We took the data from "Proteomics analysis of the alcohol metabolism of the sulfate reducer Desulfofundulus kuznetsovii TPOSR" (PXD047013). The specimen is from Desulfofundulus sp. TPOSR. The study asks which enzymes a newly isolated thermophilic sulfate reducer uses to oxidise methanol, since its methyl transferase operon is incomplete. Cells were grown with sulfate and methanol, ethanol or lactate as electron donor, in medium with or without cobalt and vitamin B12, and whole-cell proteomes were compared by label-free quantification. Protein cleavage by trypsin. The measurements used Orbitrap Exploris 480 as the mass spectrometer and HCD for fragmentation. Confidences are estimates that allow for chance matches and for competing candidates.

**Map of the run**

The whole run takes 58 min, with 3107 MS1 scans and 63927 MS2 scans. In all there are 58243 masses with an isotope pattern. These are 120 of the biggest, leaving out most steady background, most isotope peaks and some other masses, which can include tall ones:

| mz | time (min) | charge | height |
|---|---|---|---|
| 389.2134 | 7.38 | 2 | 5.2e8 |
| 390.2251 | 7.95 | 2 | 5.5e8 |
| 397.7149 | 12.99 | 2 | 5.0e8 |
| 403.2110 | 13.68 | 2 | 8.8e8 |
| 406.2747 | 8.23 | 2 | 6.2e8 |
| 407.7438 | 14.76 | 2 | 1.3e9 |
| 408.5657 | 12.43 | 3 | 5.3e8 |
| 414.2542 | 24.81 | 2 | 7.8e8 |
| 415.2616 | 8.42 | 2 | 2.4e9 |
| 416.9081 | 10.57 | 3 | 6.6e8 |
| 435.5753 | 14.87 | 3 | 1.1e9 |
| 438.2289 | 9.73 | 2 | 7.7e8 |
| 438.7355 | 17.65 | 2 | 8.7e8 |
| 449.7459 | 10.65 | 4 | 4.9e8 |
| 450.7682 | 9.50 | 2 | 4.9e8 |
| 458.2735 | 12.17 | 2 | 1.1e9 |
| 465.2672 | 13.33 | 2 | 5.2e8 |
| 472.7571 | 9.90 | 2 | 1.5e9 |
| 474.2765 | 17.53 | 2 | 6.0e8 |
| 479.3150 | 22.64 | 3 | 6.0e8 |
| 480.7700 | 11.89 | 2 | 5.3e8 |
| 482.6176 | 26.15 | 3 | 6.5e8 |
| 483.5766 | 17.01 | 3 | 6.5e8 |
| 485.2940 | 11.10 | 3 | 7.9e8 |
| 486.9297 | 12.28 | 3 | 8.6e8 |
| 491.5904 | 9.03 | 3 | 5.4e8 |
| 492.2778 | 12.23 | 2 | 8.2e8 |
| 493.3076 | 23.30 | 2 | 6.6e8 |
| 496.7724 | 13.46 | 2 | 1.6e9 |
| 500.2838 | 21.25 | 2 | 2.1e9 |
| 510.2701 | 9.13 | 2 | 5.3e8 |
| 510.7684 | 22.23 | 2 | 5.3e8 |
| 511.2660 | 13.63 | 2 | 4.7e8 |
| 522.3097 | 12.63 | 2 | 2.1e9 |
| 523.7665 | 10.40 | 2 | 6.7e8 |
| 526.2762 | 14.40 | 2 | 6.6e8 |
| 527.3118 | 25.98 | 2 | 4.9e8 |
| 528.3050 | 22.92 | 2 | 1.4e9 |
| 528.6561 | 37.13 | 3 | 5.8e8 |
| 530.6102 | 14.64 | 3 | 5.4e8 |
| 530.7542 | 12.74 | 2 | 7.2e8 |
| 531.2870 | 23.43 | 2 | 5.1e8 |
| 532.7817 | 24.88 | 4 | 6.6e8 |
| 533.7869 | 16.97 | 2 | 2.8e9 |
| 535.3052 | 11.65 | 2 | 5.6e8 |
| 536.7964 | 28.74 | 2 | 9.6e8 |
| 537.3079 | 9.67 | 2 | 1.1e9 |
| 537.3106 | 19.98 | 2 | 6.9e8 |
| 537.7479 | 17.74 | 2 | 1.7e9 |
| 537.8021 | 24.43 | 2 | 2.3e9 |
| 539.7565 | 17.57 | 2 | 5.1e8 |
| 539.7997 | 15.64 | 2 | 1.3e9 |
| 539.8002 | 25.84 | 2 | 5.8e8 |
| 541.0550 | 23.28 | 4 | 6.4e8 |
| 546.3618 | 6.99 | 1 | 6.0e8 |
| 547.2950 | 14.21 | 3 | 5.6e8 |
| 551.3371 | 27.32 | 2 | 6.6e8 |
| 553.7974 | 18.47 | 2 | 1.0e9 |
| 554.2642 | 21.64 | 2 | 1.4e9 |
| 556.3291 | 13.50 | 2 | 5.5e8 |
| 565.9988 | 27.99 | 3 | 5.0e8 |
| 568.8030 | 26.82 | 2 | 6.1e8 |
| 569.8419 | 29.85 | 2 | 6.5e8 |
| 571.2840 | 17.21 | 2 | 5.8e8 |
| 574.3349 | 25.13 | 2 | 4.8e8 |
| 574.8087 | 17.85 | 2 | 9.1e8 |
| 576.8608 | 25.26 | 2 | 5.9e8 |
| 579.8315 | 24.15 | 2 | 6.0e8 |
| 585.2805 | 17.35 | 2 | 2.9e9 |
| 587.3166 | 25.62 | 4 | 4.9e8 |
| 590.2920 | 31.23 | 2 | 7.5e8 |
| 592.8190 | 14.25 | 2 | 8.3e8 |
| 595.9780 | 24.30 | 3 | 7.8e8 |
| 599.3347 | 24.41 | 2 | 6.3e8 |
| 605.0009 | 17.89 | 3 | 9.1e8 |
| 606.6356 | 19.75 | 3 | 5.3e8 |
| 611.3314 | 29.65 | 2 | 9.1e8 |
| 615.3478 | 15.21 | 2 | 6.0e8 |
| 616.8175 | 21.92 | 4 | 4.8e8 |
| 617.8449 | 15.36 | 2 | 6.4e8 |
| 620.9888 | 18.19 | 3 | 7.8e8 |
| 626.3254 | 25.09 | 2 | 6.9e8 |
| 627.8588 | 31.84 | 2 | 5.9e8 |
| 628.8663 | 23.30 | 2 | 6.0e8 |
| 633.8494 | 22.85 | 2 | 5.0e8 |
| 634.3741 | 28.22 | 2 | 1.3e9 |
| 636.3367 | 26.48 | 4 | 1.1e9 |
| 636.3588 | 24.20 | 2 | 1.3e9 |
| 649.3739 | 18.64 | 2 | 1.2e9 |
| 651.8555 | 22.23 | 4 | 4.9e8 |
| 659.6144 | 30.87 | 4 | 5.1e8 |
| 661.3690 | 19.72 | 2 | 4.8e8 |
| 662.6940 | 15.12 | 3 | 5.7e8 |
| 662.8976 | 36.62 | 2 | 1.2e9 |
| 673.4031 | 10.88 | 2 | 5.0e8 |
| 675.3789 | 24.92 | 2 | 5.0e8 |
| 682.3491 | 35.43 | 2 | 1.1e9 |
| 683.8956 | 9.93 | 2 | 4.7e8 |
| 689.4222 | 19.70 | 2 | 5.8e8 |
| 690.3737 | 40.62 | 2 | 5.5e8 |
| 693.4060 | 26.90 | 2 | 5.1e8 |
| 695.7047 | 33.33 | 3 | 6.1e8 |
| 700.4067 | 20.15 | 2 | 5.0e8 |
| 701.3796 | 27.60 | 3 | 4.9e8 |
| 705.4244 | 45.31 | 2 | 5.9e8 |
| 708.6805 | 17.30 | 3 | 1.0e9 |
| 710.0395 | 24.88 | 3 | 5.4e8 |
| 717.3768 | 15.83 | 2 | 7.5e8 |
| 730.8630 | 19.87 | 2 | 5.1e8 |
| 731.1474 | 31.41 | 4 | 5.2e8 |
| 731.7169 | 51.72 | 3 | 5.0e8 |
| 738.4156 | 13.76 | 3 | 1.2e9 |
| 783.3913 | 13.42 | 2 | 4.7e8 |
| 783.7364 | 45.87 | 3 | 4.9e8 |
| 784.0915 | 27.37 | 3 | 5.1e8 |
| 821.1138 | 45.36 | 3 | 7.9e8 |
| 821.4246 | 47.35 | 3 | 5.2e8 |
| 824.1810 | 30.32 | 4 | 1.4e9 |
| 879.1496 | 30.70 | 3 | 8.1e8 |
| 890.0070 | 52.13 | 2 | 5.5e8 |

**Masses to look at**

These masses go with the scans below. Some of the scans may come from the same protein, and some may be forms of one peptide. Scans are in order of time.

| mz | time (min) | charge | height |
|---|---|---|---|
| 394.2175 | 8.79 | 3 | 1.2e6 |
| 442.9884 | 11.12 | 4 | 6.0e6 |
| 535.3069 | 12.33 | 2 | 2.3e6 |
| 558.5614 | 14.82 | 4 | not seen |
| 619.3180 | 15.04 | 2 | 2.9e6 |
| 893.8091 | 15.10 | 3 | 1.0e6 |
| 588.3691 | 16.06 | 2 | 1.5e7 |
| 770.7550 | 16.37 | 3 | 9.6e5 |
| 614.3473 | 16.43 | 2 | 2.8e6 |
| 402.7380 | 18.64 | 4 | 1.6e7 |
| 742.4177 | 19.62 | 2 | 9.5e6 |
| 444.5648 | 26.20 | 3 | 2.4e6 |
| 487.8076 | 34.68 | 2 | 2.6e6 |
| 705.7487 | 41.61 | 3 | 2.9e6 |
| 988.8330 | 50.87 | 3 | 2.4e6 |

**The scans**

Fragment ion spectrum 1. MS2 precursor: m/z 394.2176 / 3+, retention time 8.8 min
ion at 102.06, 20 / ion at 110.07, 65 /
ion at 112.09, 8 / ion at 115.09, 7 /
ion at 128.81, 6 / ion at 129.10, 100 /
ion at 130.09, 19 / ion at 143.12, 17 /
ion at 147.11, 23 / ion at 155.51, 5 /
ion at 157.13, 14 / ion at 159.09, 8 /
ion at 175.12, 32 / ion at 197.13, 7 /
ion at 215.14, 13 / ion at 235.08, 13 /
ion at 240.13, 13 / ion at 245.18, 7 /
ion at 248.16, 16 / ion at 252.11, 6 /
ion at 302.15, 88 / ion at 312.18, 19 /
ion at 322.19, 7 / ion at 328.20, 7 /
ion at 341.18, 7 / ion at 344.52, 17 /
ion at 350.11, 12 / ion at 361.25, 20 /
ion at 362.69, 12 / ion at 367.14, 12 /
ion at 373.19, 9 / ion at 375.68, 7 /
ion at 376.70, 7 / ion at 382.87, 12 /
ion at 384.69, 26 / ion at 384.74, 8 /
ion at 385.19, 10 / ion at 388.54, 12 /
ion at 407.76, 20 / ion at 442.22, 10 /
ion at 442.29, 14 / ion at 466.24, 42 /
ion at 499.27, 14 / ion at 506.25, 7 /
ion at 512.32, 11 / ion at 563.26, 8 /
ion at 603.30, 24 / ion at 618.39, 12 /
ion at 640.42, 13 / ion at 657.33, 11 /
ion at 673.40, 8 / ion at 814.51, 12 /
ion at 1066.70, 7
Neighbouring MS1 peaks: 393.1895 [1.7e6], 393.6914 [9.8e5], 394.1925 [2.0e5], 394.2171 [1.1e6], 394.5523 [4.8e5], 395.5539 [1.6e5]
Fragment ions: 147.11 [y1 +K], 248.16 [y2 +T], 361.25 [y3 +L], 245.18 [y4(2+) +K], 618.39 [y5 +E], 814.51 [y7 +PV], 407.76 [y7(2+)], 367.14 [b3 +DNH], 563.26 [b5 +PV], 129.10 [y1-H2O], 130.09 [y1-NH3], 350.11 [b3-NH3], 388.54 [prec-NH3(3+)], 102.06 [imm(E)], 110.07 [imm(H)]
Best hit: DNHPVEKLTK - firm
Source protein: NADH-quinone oxidoreductase subunit B (nuoB, A0A1M6KVK7, Desulfofundulus thermosubterraneus)

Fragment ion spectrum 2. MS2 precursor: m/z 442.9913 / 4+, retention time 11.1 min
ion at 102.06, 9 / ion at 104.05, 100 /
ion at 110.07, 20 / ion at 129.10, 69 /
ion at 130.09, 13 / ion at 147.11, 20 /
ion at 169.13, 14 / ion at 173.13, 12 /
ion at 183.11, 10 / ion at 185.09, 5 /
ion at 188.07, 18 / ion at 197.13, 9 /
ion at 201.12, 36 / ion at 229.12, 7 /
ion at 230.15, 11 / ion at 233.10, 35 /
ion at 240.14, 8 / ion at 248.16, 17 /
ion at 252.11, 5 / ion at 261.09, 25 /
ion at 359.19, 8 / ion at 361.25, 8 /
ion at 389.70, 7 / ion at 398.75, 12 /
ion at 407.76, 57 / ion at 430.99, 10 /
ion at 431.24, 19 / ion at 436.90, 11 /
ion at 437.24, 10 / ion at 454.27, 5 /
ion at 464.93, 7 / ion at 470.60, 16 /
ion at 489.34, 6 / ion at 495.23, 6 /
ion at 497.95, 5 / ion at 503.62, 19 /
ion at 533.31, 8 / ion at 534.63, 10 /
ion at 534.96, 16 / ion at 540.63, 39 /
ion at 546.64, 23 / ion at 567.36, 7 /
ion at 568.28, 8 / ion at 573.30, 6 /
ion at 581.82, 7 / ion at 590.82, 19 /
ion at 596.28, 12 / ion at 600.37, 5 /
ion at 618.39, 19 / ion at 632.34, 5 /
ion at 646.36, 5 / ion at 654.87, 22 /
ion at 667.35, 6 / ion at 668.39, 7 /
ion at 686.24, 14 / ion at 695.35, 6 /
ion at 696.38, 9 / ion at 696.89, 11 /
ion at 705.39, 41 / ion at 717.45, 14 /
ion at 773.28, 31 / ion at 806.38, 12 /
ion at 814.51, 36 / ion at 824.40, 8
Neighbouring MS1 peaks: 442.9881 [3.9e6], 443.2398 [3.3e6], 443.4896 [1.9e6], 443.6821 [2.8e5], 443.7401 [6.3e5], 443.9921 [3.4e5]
Compared with scan 1, the neutral mass is about 588.31 Da heavier. Recurring here: scan 1's y1, y2, y3, y5, y7 and y7(2+).
Fragment ions: 147.11 [y1 +K], 248.16 [y2 +T], 361.25 [y3 +L], 489.34 [y4 +K], 618.39 [y5 +E], 717.45 [y6 +V], 814.51 [y7 +P], 407.76 [y7(2+)], 533.31 [y9(2+) +NH], 590.82 [y10(2+) +D], 654.87 [y11(2+) +K], 705.39 [y12(2+) +T], 470.60 [y12(3+)], 503.62 [y13(3+) +V], 546.64 [y14(3+) +E], 261.09 [b2 +ME], 129.10 [y1-H2O], 130.09 [y1-NH3], 230.15 [y2-H2O], 600.37 [y5-H2O], 398.75 [y7-H2O(2+)], 581.82 [y10-H2O(2+)], 646.36 [y11-NH3(2+)], 696.38 [y12-H2O(2+)], 233.10 [a2], 169.13 [int. PV-CO], 173.13 [int. VT-CO], 183.11 [int. VT-H2O], 197.13 [int. PV], 201.12 [int. VT], 229.12 [int. EV], 252.11 [int. NH], 495.23 [int. KDNH], 567.36 [int. PVEKL], 102.06 [imm(E)], 104.05 [imm(M)], 110.07 [imm(H)], 696.89 [y12-H2O(2+) iso1]
Best hit: MEVTKDNHPVEKLTK - firm
Source protein: NADH-quinone oxidoreductase subunit B (nuoB, A0A1M6KVK7, Desulfofundulus thermosubterraneus)

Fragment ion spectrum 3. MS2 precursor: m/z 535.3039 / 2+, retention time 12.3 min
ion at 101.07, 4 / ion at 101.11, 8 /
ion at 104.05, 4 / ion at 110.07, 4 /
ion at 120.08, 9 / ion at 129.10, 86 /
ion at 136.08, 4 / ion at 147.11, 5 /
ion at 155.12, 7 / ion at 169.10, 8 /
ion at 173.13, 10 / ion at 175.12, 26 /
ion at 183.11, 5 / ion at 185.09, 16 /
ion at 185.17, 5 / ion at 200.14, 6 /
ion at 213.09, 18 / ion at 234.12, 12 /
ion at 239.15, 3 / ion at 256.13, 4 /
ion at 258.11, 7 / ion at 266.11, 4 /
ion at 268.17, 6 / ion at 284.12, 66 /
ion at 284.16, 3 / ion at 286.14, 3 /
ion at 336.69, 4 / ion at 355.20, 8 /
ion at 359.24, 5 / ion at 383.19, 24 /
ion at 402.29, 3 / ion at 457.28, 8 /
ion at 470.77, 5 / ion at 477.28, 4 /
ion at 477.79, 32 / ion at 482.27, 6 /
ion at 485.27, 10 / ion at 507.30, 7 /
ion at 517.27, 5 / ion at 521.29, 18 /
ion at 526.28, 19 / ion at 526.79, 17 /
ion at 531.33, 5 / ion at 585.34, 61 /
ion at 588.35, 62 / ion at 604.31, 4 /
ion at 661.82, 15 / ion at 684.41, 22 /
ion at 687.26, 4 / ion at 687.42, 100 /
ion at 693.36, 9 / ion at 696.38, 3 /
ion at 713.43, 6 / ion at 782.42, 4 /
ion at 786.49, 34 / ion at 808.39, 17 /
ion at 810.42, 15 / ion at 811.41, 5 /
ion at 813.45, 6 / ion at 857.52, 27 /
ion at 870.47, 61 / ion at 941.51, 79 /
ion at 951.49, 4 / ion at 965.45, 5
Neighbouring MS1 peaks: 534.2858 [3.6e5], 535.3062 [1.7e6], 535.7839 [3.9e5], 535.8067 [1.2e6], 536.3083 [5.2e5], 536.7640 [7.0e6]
Fragment ions: 175.12 [y1 +R], 402.29 [y3 +VK], 531.33 [y4 +E], 588.35 [y5 +G], 687.42 [y6 +V], 786.49 [y7 +V], 857.52 [y8 +A], 477.79 [y9(2+) +P], 213.09 [b2 +DP], 284.12 [b3 +A], 383.19 [b4 +V], 482.27 [b5 +V], 266.11 [b3-H2O], 185.09 [a2], 256.13 [a3], 355.20 [a4], 526.79 [prec-NH3(2+)], 169.10 [int. PA], 268.17 [int. PAV], 286.14 [int. VGE], 101.11 [imm(K)]
Best hit: DPAVVGEVKR - firm
Source protein: NADH-quinone oxidoreductase subunit B (nuoB, A0A1M6KVK7, Desulfofundulus thermosubterraneus)

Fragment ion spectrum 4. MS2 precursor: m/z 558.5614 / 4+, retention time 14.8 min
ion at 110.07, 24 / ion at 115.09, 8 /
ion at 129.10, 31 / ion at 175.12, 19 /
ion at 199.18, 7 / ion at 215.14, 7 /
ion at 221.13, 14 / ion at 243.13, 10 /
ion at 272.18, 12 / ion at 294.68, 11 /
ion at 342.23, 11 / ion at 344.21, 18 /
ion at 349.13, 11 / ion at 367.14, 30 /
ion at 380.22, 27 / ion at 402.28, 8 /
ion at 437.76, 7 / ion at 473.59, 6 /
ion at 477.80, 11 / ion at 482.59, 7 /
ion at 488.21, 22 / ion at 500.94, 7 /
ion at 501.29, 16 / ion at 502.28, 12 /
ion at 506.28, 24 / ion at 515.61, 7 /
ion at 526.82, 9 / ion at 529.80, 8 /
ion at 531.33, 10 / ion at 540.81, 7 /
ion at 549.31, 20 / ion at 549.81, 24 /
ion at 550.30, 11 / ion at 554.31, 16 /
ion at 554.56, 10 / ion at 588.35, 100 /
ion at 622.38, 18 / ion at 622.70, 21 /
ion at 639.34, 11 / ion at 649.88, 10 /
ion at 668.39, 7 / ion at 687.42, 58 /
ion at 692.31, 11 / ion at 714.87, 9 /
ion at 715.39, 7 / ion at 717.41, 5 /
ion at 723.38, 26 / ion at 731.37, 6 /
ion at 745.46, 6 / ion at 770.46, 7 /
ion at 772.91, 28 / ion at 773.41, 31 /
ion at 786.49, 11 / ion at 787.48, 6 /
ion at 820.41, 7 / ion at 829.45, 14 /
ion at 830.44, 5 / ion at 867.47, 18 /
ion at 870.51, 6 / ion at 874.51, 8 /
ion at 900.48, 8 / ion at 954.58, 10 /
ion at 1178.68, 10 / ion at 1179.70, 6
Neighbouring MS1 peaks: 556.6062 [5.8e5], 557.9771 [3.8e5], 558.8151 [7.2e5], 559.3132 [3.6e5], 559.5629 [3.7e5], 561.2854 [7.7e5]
Against scan 3, the neutral mass is about 1161.62 Da heavier. Recurring here: scan 3's y1, y3, y4, y5, y6, y7 and y9(2+).
Fragment ions: 175.12 [y1 +R], 402.28 [y3 +VK], 531.33 [y4 +E], 588.35 [y5 +G], 294.68 [y5(2+)], 687.42 [y6 +V], 344.21 [y6(2+)], 786.49 [y7 +V], 954.58 [y9 +PA], 477.80 [y9(2+)], 649.88 [y12(2+) +TKD], 770.46 [y14(2+) +KL], 622.38 [y17(3+) +PVE], 501.29 [y18(4+) +H], 529.80 [y19(4+) +N], 367.14 [b3 +DNH], 692.31 [b6 +PVE], 820.41 [b7 +K], 639.34 [b11(2+)], 723.38 [b13(2+) +PA], 482.59 [b13(3+)], 772.91 [b14(2+) +V], 515.61 [b14(3+)], 1179.70 [y11-H2O], 349.13 [b3-H2O], 714.87 [b13-NH3(2+)], 554.31 [prec-NH3(4+)], 215.14 [int. LT], 110.07 [imm(H)], 773.41 [b14(2+) iso1]
Best hit: DNHPVEKLTKDPAVVGEVKR - firm
Source protein: NADH-quinone oxidoreductase subunit B (nuoB, A0A1M6KVK7, Desulfofundulus thermosubterraneus)

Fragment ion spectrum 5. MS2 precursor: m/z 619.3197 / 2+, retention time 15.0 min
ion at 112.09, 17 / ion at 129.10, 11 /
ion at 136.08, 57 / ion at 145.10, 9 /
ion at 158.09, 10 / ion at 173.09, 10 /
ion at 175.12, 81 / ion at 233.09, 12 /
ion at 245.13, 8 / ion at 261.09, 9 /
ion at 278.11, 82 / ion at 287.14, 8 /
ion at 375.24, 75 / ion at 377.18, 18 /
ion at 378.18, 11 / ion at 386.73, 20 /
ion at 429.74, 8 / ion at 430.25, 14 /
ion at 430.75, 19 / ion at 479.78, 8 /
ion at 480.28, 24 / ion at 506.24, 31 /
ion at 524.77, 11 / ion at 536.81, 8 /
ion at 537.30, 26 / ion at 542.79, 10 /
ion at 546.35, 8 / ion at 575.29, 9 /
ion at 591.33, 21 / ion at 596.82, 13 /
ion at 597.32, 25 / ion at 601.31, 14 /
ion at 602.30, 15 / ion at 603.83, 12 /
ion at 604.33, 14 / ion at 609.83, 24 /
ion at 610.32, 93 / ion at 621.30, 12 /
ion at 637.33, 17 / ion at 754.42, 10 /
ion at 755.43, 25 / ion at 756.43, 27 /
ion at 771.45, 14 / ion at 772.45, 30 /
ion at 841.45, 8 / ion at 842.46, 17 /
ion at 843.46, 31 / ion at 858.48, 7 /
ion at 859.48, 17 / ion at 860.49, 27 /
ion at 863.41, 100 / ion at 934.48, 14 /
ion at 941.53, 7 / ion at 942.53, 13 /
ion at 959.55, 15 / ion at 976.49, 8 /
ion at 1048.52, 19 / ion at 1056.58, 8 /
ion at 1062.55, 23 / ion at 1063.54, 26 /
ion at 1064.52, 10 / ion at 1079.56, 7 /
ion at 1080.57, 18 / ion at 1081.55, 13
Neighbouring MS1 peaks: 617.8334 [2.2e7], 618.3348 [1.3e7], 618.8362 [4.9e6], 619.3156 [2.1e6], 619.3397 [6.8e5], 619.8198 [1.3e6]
Fragment ions: 175.12 [y1 +R], 375.24 [y3 +LS], 637.33 [y5 +FD], 173.09 [b2 +AT], 287.14 [b3 +N], 601.31 [b6 +ASR], 863.41 [b8 +FD], 976.49 [b9 +L], 158.09 [y1-NH3], 245.13 [y2-NH3], 934.48 [y8-NH3], 1048.52 [y9-NH3], 524.77 [y9-NH3(2+)], 575.29 [y10-NH3(2+)], 145.10 [a2], 610.32 [prec-H2O(2+)], 506.24 [int. SRFD], 112.09 [imm(R-NH3)]
Best hit: ATNASRFDLSR - firm
Source protein: NADH-quinone oxidoreductase subunit B (nuoB, A0A1M6KVK7, Desulfofundulus thermosubterraneus)

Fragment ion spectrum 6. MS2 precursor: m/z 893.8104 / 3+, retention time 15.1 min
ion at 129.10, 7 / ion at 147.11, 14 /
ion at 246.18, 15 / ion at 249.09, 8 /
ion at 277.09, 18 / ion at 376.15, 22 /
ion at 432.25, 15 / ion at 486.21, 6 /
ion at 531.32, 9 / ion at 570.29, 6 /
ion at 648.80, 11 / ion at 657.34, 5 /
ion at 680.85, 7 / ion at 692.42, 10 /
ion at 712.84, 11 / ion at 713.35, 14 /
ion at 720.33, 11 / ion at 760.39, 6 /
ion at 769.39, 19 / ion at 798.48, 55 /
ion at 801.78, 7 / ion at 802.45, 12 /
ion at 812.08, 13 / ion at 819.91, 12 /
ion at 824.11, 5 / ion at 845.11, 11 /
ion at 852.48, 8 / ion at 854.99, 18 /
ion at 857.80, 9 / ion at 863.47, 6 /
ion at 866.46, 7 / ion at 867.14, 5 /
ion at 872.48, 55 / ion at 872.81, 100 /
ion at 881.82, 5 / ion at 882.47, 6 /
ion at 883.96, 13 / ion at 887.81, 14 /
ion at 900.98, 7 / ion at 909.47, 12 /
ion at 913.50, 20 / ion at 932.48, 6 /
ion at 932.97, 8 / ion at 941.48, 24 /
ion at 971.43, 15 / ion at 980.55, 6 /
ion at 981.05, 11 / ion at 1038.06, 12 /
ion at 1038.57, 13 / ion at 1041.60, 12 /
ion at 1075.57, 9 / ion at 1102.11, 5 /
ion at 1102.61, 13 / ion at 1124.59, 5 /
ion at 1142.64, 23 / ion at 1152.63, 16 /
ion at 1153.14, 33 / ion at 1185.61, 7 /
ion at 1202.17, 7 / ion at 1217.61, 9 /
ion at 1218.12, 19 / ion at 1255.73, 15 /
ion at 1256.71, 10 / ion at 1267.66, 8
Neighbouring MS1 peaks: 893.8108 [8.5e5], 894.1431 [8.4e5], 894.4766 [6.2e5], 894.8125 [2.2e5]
Fragment ions: 147.11 [y1 +K], 246.18 [y2 +V], 432.25 [y4 +GE], 531.32 [y5 +V], 798.48 [y8 +PAV], 913.50 [y9 +D], 1041.60 [y10 +K], 1142.64 [y11 +T], 1255.73 [y12 +L], 692.42 [y13(2+) +K], 854.99 [y16(2+) +PVE], 980.55 [y18(2+) +NH], 1038.06 [y19(2+) +D], 1102.11 [y20(2+) +K], 1152.63 [y21(2+) +T], 1202.17 [y22(2+) +V], 801.78 [y22(3+)], 277.09 [b2 +M(ox)E], 376.15 [b3 +V], 720.33 [b6 +TKD], 971.43 [b8 +NH], 486.21 [b8(2+)], 648.80 [b11(2+) +PVE], 712.84 [b12(2+) +K], 769.39 [b13(2+) +L], 819.91 [b14(2+) +T], 883.96 [b15(2+) +K], 941.48 [b16(2+) +D], 1124.59 [b20(2+)], 1217.61 [b22(2+) +GE], 129.10 [y1-H2O], 760.39 [b13-H2O(2+)], 932.48 [b16-H2O(2+)], 932.97 [b16-NH3(2+)], 249.09 [a2], 887.81 [prec-H2O(3+)], 713.35 [b12(2+) iso1], 981.05 [y18(2+) iso1], 1102.61 [y20(2+) iso1], 1153.14 [y21(2+) iso1], 1218.12 [b22(2+) iso1]
Best hit: M(ox)EVTKDNHPVEKLTKDPAVVGEVK - firm
Source protein: NADH-quinone oxidoreductase subunit B (nuoB, A0A1M6KVK7, Desulfofundulus thermosubterraneus)

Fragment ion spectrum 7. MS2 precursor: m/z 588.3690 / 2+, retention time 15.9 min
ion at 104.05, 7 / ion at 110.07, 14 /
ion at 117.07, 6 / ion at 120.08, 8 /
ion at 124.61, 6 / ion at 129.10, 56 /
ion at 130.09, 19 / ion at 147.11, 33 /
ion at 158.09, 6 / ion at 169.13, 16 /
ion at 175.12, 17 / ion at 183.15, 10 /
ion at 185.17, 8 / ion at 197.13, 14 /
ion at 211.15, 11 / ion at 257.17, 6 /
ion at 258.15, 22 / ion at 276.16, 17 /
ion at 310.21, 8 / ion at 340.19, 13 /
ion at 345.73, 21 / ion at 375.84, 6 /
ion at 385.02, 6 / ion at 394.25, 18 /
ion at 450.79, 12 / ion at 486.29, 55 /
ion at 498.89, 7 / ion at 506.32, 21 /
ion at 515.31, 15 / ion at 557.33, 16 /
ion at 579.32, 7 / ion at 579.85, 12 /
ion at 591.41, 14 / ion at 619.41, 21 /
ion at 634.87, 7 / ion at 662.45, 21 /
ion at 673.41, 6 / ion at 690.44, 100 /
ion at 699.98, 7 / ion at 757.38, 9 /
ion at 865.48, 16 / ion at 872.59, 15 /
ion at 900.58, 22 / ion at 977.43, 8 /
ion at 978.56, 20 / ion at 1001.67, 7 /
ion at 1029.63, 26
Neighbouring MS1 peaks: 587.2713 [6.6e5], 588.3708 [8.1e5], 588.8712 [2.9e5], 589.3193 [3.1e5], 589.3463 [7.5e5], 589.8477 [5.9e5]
Fragment ions: 147.11 [y1 +K], 276.16 [y2 +E], 486.29 [y4 +PL], 557.33 [y5 +A], 506.32 [b4], 619.41 [b5 +I], 310.21 [b5(2+)], 690.44 [b6 +A], 345.73 [b6(2+)], 394.25 [b7(2+) +P], 900.58 [b8 +L], 450.79 [b8(2+)], 1029.63 [b9 +E], 515.31 [b9(2+)], 129.10 [y1-H2O], 130.09 [y1-NH3], 258.15 [y2-H2O], 673.41 [b6-NH3], 591.41 [a5], 662.45 [a6], 872.59 [a8], 579.85 [prec-NH3(2+)], 183.15 [int. PL-CO], 211.15 [int. PL], 340.19 [int. PLE], 110.07 [imm(H)]
Best hit: RLVHIAPLEK - firm
Source protein: NADH-quinone oxidoreductase subunit B (nuoB, A0A1M6KVK7, Desulfofundulus thermosubterraneus)

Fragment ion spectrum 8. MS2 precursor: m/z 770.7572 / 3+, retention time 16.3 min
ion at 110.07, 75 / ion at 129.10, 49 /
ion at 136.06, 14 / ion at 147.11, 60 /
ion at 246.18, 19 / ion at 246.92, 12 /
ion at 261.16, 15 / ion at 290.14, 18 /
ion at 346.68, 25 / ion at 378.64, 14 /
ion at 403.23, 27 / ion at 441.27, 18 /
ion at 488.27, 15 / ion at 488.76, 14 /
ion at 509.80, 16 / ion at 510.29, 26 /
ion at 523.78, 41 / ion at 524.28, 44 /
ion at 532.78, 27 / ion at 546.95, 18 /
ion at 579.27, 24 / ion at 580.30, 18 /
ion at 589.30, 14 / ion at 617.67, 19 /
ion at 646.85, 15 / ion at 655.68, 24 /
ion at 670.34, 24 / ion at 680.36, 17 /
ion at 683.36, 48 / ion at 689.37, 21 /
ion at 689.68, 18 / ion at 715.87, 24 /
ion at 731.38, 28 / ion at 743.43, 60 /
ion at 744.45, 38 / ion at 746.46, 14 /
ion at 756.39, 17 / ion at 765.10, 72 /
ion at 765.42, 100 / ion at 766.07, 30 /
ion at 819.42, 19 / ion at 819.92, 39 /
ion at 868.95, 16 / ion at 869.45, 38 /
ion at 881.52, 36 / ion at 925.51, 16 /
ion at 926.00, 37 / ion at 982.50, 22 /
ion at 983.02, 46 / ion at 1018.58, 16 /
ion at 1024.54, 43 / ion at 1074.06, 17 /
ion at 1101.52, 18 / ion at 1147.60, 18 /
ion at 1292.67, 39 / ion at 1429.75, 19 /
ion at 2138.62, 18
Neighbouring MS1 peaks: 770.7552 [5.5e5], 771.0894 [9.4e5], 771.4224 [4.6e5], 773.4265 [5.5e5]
Fragment ions: 147.11 [y1 +K], 246.18 [y2 +V], 744.45 [y7], 881.52 [y8 +H], 441.27 [y8(2+)], 1018.58 [y9 +H], 509.80 [y9(2+)], 1147.60 [y10 +E], 579.27 [b5], 290.14 [b5(2+)], 346.68 [b6(2+) +I], 403.23 [b7(2+) +I], 532.78 [b10(2+) +TSA], 1292.67 [b12 +VE], 646.85 [b12(2+)], 1429.75 [b13 +H], 819.42 [b15(2+) +HA], 868.95 [b16(2+) +V], 925.51 [b17(2+) +L], 982.50 [b18(2+) +N], 129.10 [y1-H2O], 926.00 [y17-H2O(2+)], 983.02 [y18-H2O(2+)], 488.27 [b9-H2O(2+)], 488.76 [b9-NH3(2+)], 523.78 [b10-H2O(2+)], 524.28 [b10-NH3(2+)], 1024.54 [b19-NH3(2+)], 1074.06 [b20-NH3(2+)], 110.07 [imm(H)]
Best hit: NRGNHIITSAVEHHAVLNTVK - firm
Source protein: Cysteine desulfurase IscS (iscS, A0A1M6IDC8, Desulfofundulus thermosubterraneus)

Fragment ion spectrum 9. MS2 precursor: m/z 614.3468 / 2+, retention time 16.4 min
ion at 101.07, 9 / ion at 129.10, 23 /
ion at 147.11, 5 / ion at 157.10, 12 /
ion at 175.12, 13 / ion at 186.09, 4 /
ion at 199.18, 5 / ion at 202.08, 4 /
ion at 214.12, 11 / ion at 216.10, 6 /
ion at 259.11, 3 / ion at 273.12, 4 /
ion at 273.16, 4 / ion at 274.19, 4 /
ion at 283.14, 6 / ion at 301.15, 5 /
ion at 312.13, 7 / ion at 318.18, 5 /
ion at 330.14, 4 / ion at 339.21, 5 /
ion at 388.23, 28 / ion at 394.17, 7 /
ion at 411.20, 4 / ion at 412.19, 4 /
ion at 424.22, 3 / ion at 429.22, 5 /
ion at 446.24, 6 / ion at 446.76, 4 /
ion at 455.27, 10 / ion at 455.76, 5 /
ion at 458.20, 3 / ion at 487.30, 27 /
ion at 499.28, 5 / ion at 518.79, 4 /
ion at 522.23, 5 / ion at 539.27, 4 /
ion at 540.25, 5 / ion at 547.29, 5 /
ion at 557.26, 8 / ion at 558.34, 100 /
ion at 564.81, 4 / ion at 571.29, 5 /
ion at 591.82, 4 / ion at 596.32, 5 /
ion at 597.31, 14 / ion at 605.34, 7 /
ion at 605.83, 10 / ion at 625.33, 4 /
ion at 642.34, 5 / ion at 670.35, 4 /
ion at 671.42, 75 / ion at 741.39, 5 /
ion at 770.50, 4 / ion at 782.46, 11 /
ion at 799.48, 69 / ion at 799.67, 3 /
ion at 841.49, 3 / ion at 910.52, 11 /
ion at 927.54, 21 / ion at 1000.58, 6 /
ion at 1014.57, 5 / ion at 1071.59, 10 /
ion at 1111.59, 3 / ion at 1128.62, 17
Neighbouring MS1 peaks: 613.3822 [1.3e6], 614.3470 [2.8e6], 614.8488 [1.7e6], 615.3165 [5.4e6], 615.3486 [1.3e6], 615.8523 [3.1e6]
Fragment ions: 175.12 [y1 +R], 274.19 [y2 +V], 388.23 [y3 +N], 487.30 [y4 +V], 558.34 [y5 +A], 671.42 [y6 +I], 799.48 [y7 +Q], 927.54 [y8 +Q], 1014.57 [y9 +S], 1071.59 [y10 +G], 1128.62 [y11 +G], 564.81 [y11(2+)], 157.10 [b2 +VG], 214.12 [b3 +G], 301.15 [b4 +S], 670.35 [b7 +QQI], 741.39 [b8 +A], 782.46 [y7-NH3], 910.52 [y8-NH3], 455.76 [y8-NH3(2+)], 499.28 [y9-NH3(2+)], 1111.59 [y11-NH3], 283.14 [b4-H2O], 411.20 [b5-H2O], 412.19 [b5-NH3], 540.25 [b6-NH3], 129.10 [a2], 273.16 [a4], 605.34 [prec-H2O(2+)], 605.83 [prec-NH3(2+)], 202.08 [int. GGS], 216.10 [int. SQ], 273.12 [int. GSQ], 330.14 [int. GGSQ], 101.07 [imm(Q)]
Best hit: VGGSQQIAVNVR - firm
Source protein: HTH-type transcriptional regulatory protein TyrR (SAMN02745219_03249, A0A1M6LVB2, Desulfofundulus thermosubterraneus)

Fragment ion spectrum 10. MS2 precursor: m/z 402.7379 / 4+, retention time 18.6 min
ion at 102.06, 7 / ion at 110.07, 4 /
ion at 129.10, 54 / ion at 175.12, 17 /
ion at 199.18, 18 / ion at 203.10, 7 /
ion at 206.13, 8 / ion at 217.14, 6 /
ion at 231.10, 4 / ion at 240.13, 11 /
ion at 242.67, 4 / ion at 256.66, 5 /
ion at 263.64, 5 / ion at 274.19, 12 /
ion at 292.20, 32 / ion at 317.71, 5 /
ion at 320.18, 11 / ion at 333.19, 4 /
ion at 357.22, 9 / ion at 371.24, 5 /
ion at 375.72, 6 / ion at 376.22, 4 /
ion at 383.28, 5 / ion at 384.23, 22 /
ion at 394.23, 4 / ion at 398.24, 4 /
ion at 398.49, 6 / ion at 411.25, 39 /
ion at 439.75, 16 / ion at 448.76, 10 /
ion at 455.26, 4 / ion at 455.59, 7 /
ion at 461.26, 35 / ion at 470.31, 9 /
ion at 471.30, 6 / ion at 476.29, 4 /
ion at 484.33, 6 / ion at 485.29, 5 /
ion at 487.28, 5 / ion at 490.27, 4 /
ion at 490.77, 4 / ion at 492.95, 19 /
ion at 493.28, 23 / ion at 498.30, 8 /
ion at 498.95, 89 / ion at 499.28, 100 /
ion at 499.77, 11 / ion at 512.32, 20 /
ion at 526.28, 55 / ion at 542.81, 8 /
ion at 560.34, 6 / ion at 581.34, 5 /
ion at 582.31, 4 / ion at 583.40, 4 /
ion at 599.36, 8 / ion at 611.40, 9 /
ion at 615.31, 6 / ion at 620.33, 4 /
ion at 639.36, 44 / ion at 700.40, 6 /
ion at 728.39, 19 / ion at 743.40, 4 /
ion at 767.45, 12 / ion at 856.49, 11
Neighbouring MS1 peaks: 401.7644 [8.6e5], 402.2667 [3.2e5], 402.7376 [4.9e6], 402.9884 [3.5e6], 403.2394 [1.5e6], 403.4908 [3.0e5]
Fragment ions: 175.12 [y1 +R], 274.19 [y2 +V], 411.25 [y3 +H], 206.13 [y3(2+)], 526.28 [y4 +S(fo)], 263.64 [y4(2+)], 639.36 [y5 +I], 320.18 [y5(2+)], 767.45 [y6 +K], 384.23 [y6(2+)], 448.76 [y7(2+) +E], 333.19 [y8(3+) +T], 461.26 [y11(3+) +REV], 498.95 [y12(3+) +I], 383.28 [b3 +LIR], 512.32 [b4 +E], 256.66 [b4(2+)], 485.29 [b8(2+)], 394.23 [y3-NH3], 375.72 [y6-NH3(2+)], 439.75 [y7-H2O(2+)], 490.27 [y8-H2O(2+)], 476.29 [b8-H2O(2+)], 199.18 [a2], 484.33 [a4], 398.24 [prec-H2O(4+)], 203.10 [int. TE-CO], 231.10 [int. TE], 498.30 [int. IREV], 102.06 [imm(E)], 110.07 [imm(H)], 398.49 [prec-H2O(4+) iso1], 490.77 [y8-H2O(2+) iso1], 499.28 [y12(3+) iso1]
Best hit: LIREVTEKIS(fo)HVR - good
Source protein: Cysteine desulfurase IscS (iscS, A0A1M6IDC8, Desulfofundulus thermosubterraneus)

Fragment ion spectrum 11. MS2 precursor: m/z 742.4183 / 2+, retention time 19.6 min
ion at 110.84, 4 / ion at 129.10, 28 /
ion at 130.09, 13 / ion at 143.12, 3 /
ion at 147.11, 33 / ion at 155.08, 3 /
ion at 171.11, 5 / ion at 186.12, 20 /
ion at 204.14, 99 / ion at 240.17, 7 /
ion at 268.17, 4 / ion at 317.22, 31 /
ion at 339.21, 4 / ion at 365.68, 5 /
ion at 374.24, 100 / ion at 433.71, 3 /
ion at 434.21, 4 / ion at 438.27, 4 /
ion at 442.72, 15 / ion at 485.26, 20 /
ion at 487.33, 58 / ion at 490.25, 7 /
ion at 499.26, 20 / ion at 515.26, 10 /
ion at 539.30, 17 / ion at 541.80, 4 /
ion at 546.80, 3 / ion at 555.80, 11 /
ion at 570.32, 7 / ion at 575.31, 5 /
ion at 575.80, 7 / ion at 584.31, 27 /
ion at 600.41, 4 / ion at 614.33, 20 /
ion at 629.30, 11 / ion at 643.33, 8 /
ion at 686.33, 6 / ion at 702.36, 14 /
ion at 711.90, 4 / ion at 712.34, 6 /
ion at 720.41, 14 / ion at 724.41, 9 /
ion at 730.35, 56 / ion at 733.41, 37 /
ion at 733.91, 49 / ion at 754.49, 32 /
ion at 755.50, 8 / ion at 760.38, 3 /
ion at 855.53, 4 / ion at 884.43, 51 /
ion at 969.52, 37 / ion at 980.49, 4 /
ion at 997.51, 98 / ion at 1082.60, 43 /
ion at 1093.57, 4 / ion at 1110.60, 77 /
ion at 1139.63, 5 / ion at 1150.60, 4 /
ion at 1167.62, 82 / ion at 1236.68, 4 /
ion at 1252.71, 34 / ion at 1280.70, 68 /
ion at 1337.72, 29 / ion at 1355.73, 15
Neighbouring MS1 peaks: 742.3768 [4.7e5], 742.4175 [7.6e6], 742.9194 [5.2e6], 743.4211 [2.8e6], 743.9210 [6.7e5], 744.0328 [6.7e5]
Fragment ions: 147.11 [y1 +K], 204.14 [y2 +G], 317.22 [y3 +L], 374.24 [y4 +G], 487.33 [y5 +I], 600.41 [y6 +I], 754.49 [y8 +PG], 855.53 [y9 +T], 515.26 [b5], 629.30 [b6 +N], 730.35 [b7 +T], 365.68 [b7(2+)], 884.43 [b9 +PG], 442.72 [b9(2+)], 997.51 [b10 +I], 499.26 [b10(2+)], 1110.60 [b11 +I], 555.80 [b11(2+)], 1167.62 [b12 +G], 584.31 [b12(2+)], 1280.70 [b13 +L], 1337.72 [b14 +G], 129.10 [y1-H2O], 130.09 [y1-NH3], 186.12 [y2-H2O], 712.34 [b7-H2O], 433.71 [b9-H2O(2+)], 434.21 [b9-NH3(2+)], 980.49 [b10-NH3], 490.25 [b10-H2O(2+)], 1093.57 [b11-NH3], 546.80 [b11-H2O(2+)], 1150.60 [b12-NH3], 575.31 [b12-H2O(2+)], 575.80 [b12-NH3(2+)], 702.36 [a7], 969.52 [a10], 1082.60 [a11], 1139.63 [a12], 1252.71 [a13], 733.41 [prec-H2O(2+)], 733.91 [prec-NH3(2+)], 143.12 [int. GI-CO], 155.08 [int. PG], 171.11 [int. GI], 268.17 [int. PGI], 438.27 [int. PGIIG]
Best hit: RAGTENTPGIIGLGK - firm
Source protein: Cysteine desulfurase IscS (iscS, A0A1M6IDC8, Desulfofundulus thermosubterraneus)

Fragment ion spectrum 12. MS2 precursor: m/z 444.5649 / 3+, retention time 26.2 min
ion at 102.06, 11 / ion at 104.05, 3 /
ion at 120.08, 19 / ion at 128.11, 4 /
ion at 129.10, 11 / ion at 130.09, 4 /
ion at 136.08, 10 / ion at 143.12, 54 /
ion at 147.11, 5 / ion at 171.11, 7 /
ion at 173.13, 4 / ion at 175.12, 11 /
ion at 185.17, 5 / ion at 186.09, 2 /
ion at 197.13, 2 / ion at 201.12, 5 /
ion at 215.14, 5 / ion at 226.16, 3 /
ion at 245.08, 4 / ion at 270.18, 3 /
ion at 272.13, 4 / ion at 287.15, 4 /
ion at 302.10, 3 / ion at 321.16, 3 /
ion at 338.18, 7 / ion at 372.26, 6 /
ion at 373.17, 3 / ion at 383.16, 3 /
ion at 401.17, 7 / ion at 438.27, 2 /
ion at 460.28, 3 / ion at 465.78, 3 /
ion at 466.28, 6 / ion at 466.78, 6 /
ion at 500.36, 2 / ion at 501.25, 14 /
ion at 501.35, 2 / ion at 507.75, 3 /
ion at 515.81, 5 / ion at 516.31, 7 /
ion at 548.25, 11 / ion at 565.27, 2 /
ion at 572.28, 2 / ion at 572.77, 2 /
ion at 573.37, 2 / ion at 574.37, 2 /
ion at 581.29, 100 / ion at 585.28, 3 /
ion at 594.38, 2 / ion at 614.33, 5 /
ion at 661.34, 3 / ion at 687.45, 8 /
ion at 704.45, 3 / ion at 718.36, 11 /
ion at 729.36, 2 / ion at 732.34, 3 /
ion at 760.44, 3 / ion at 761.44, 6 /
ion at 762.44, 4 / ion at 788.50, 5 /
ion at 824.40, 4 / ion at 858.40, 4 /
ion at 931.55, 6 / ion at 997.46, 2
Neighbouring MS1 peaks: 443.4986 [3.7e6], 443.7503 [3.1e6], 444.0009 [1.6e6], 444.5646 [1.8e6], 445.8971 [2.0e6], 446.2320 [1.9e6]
Fragment ions: 175.12 [y1 +R], 338.18 [y2 +Y], 501.25 [y3 +Y], 614.33 [y4 +L], 729.36 [y5 +D], 858.40 [y6 +E], 507.75 [y7(2+) +R], 581.29 [y8(2+) +F], 171.11 [b2 +GL], 718.36 [b6], 321.16 [y2-NH3], 572.28 [y8-H2O(2+)], 572.77 [y8-NH3(2+)], 143.12 [a2], 245.08 [int. ED], 548.25 [int. FRED], 102.06 [imm(E)], 120.08 [imm(F)], 136.08 [imm(Y)]
Best hit: GLFREDLYYR - tentative; else GIFREDLYYR - tentative
Source protein: HTH-type transcriptional regulatory protein TyrR (SAMN02745219_03249, A0A1M6LVB2, Desulfofundulus thermosubterraneus)

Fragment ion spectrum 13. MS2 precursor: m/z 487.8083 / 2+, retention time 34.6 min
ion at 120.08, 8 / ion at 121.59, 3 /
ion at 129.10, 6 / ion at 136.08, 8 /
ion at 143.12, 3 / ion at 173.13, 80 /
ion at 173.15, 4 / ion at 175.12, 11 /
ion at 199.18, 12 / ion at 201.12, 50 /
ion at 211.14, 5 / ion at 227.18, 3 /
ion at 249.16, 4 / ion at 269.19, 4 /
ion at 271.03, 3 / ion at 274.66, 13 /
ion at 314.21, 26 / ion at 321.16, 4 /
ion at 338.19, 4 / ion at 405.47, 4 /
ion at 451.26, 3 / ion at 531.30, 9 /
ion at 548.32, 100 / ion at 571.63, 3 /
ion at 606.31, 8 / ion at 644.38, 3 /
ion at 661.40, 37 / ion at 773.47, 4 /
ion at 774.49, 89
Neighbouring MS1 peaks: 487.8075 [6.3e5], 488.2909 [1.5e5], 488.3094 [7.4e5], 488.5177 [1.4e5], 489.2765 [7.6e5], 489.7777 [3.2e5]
Fragment ions: 175.12 [y1 +R], 338.19 [y2 +Y], 451.26 [y3 +L], 548.32 [y4 +P], 274.66 [y4(2+)], 661.40 [y5 +L], 774.49 [y6 +L], 201.12 [b2 +SI], 314.21 [b3 +L], 321.16 [y2-NH3], 531.30 [y4-NH3], 644.38 [y5-NH3], 173.13 [a2], 199.18 [int. IL-CO], 211.14 [int. LP], 227.18 [int. IL], 136.08 [imm(Y)]
Best hit: SILLPLYR - firm
Source protein: Uroporphyrinogen decarboxylase (SAMN02745219_03403, A0A1M6MDD7, Desulfofundulus thermosubterraneus)

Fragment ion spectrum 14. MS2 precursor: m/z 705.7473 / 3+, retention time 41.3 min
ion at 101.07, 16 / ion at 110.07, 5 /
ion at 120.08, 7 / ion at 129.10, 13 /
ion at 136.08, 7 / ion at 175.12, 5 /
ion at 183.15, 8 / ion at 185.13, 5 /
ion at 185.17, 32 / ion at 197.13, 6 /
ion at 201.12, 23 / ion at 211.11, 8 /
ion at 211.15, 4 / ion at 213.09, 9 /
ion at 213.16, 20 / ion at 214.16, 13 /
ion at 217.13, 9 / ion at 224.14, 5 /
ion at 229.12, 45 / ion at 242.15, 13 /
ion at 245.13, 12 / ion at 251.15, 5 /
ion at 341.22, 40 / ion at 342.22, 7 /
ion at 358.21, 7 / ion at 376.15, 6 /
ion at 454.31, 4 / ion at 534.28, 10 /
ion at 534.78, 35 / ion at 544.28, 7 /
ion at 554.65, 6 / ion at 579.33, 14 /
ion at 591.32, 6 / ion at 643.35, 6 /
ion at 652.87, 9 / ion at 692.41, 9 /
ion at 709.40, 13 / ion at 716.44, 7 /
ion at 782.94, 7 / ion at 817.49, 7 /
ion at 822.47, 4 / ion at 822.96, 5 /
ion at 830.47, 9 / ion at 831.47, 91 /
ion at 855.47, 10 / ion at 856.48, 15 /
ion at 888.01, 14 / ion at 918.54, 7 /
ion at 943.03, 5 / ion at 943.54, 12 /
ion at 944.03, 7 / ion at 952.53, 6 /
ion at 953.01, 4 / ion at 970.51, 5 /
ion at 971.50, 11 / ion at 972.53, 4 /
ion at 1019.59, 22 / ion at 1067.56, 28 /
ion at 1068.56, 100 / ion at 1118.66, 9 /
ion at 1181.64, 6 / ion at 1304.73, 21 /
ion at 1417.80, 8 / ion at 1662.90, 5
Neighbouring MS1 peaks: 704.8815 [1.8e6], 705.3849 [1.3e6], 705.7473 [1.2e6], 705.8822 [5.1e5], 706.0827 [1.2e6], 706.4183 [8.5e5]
Fragment ions: 716.44 [y6], 817.49 [y7 +T], 918.54 [y8 +T], 1019.59 [y9 +T], 1118.66 [y10 +V], 1304.73 [y12 +GE], 652.87 [y12(2+)], 1417.80 [y13 +L], 709.40 [y13(2+)], 782.94 [y14(2+) +F], 831.47 [y15(2+) +P], 888.01 [y16(2+) +L], 213.16 [b2 +VI], 341.22 [b3 +Q], 454.31 [b4 +L], 129.10 [y1-H2O], 822.47 [y15-H2O(2+)], 822.96 [y15-NH3(2+)], 943.03 [y17-H2O(2+)], 943.54 [y17-NH3(2+)], 185.17 [a2], 358.21 [int. LPF], 544.28 [int. PFLGE], 643.35 [int. PFLGEV], 101.07 [imm(Q)], 120.08 [imm(F)]
Best hit: VIQLPFLGEVTTTSLVNRK - firm
Source protein: 7-cyano-7-deazaguanine synthase (queC, A0A1M6DGX9, Desulfofundulus thermosubterraneus)

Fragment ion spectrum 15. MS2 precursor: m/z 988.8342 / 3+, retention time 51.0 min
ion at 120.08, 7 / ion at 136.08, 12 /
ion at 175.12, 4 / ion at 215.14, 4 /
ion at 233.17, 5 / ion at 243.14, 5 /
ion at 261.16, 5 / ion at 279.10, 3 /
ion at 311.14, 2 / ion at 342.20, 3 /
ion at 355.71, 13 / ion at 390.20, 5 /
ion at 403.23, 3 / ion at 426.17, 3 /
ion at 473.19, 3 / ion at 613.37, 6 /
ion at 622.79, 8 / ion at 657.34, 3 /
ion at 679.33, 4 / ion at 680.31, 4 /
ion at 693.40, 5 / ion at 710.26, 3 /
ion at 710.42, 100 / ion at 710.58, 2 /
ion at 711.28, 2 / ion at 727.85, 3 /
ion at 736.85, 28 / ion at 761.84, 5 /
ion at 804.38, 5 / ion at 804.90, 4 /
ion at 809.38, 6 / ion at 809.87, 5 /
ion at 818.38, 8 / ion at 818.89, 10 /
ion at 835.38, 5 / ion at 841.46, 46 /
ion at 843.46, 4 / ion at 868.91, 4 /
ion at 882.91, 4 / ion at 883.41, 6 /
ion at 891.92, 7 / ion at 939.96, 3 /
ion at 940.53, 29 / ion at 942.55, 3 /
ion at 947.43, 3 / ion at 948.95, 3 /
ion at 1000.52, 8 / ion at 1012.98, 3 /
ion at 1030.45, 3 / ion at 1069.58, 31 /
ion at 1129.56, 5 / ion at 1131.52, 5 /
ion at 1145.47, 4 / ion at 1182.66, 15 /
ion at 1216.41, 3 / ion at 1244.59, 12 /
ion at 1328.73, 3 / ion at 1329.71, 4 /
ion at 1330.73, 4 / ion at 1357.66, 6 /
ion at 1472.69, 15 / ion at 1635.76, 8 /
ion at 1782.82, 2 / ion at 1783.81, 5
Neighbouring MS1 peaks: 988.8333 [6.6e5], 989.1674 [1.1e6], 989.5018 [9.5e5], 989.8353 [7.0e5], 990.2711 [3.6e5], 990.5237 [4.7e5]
Fragment ions: nothing assigned
Best hit: unidentified

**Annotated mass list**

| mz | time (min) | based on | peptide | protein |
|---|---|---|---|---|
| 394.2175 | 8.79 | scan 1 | DNHPVEKLTK | nuoB |
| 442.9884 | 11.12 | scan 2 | MEVTKDNHPVEKLTK | nuoB |
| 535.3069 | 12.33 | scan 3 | DPAVVGEVKR | nuoB |
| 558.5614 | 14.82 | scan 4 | DNHPVEKLTKDPAVVGEVKR | nuoB |
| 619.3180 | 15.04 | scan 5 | ATNASRFDLSR | nuoB |
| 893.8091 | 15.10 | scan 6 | M(ox)EVTKDNHPVEKLTKDPAVVGEVK | nuoB |
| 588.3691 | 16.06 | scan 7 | RLVHIAPLEK | nuoB |
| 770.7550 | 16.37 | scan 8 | NRGNHIITSAVEHHAVLNTVK | iscS |
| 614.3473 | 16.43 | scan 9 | VGGSQQIAVNVR | HTH-type transcriptional regulatory protein TyrR (A0A1M6LVB2) |
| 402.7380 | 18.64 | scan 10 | LIREVTEKIS(fo)HVR | iscS |
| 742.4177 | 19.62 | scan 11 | RAGTENTPGIIGLGK | iscS |
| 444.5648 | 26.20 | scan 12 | GLFREDLYYR (I or L uncertain) | HTH-type transcriptional regulatory protein TyrR (A0A1M6LVB2) |
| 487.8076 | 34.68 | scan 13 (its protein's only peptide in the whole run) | SILLPLYR | Uroporphyrinogen decarboxylase (A0A1M6MDD7) (rests on one peptide) |
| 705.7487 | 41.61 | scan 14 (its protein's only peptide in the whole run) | VIQLPFLGEVTTTSLVNRK | queC (rests on one peptide) |
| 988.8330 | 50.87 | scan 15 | no label | - |

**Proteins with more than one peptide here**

- Scans 1, 2, 3, 4, 5, 6 and 7: 7 peptides of NADH-quinone oxidoreductase subunit B (nuoB, A0A1M6KVK7, Desulfofundulus thermosubterraneus). These scans cover residues 1-34 and 61-71 of its 179 residues.
- Scans 8, 10 and 11: 3 peptides of Cysteine desulfurase IscS (iscS, A0A1M6IDC8, Desulfofundulus thermosubterraneus). These scans cover residues 89-109, 236-250 and 273-285 of its 408 residues.
- Scans 9 and 12: 2 peptides of HTH-type transcriptional regulatory protein TyrR (SAMN02745219_03249, A0A1M6LVB2, Desulfofundulus thermosubterraneus). These scans cover residues 373-384 and 400-409 of its 572 residues.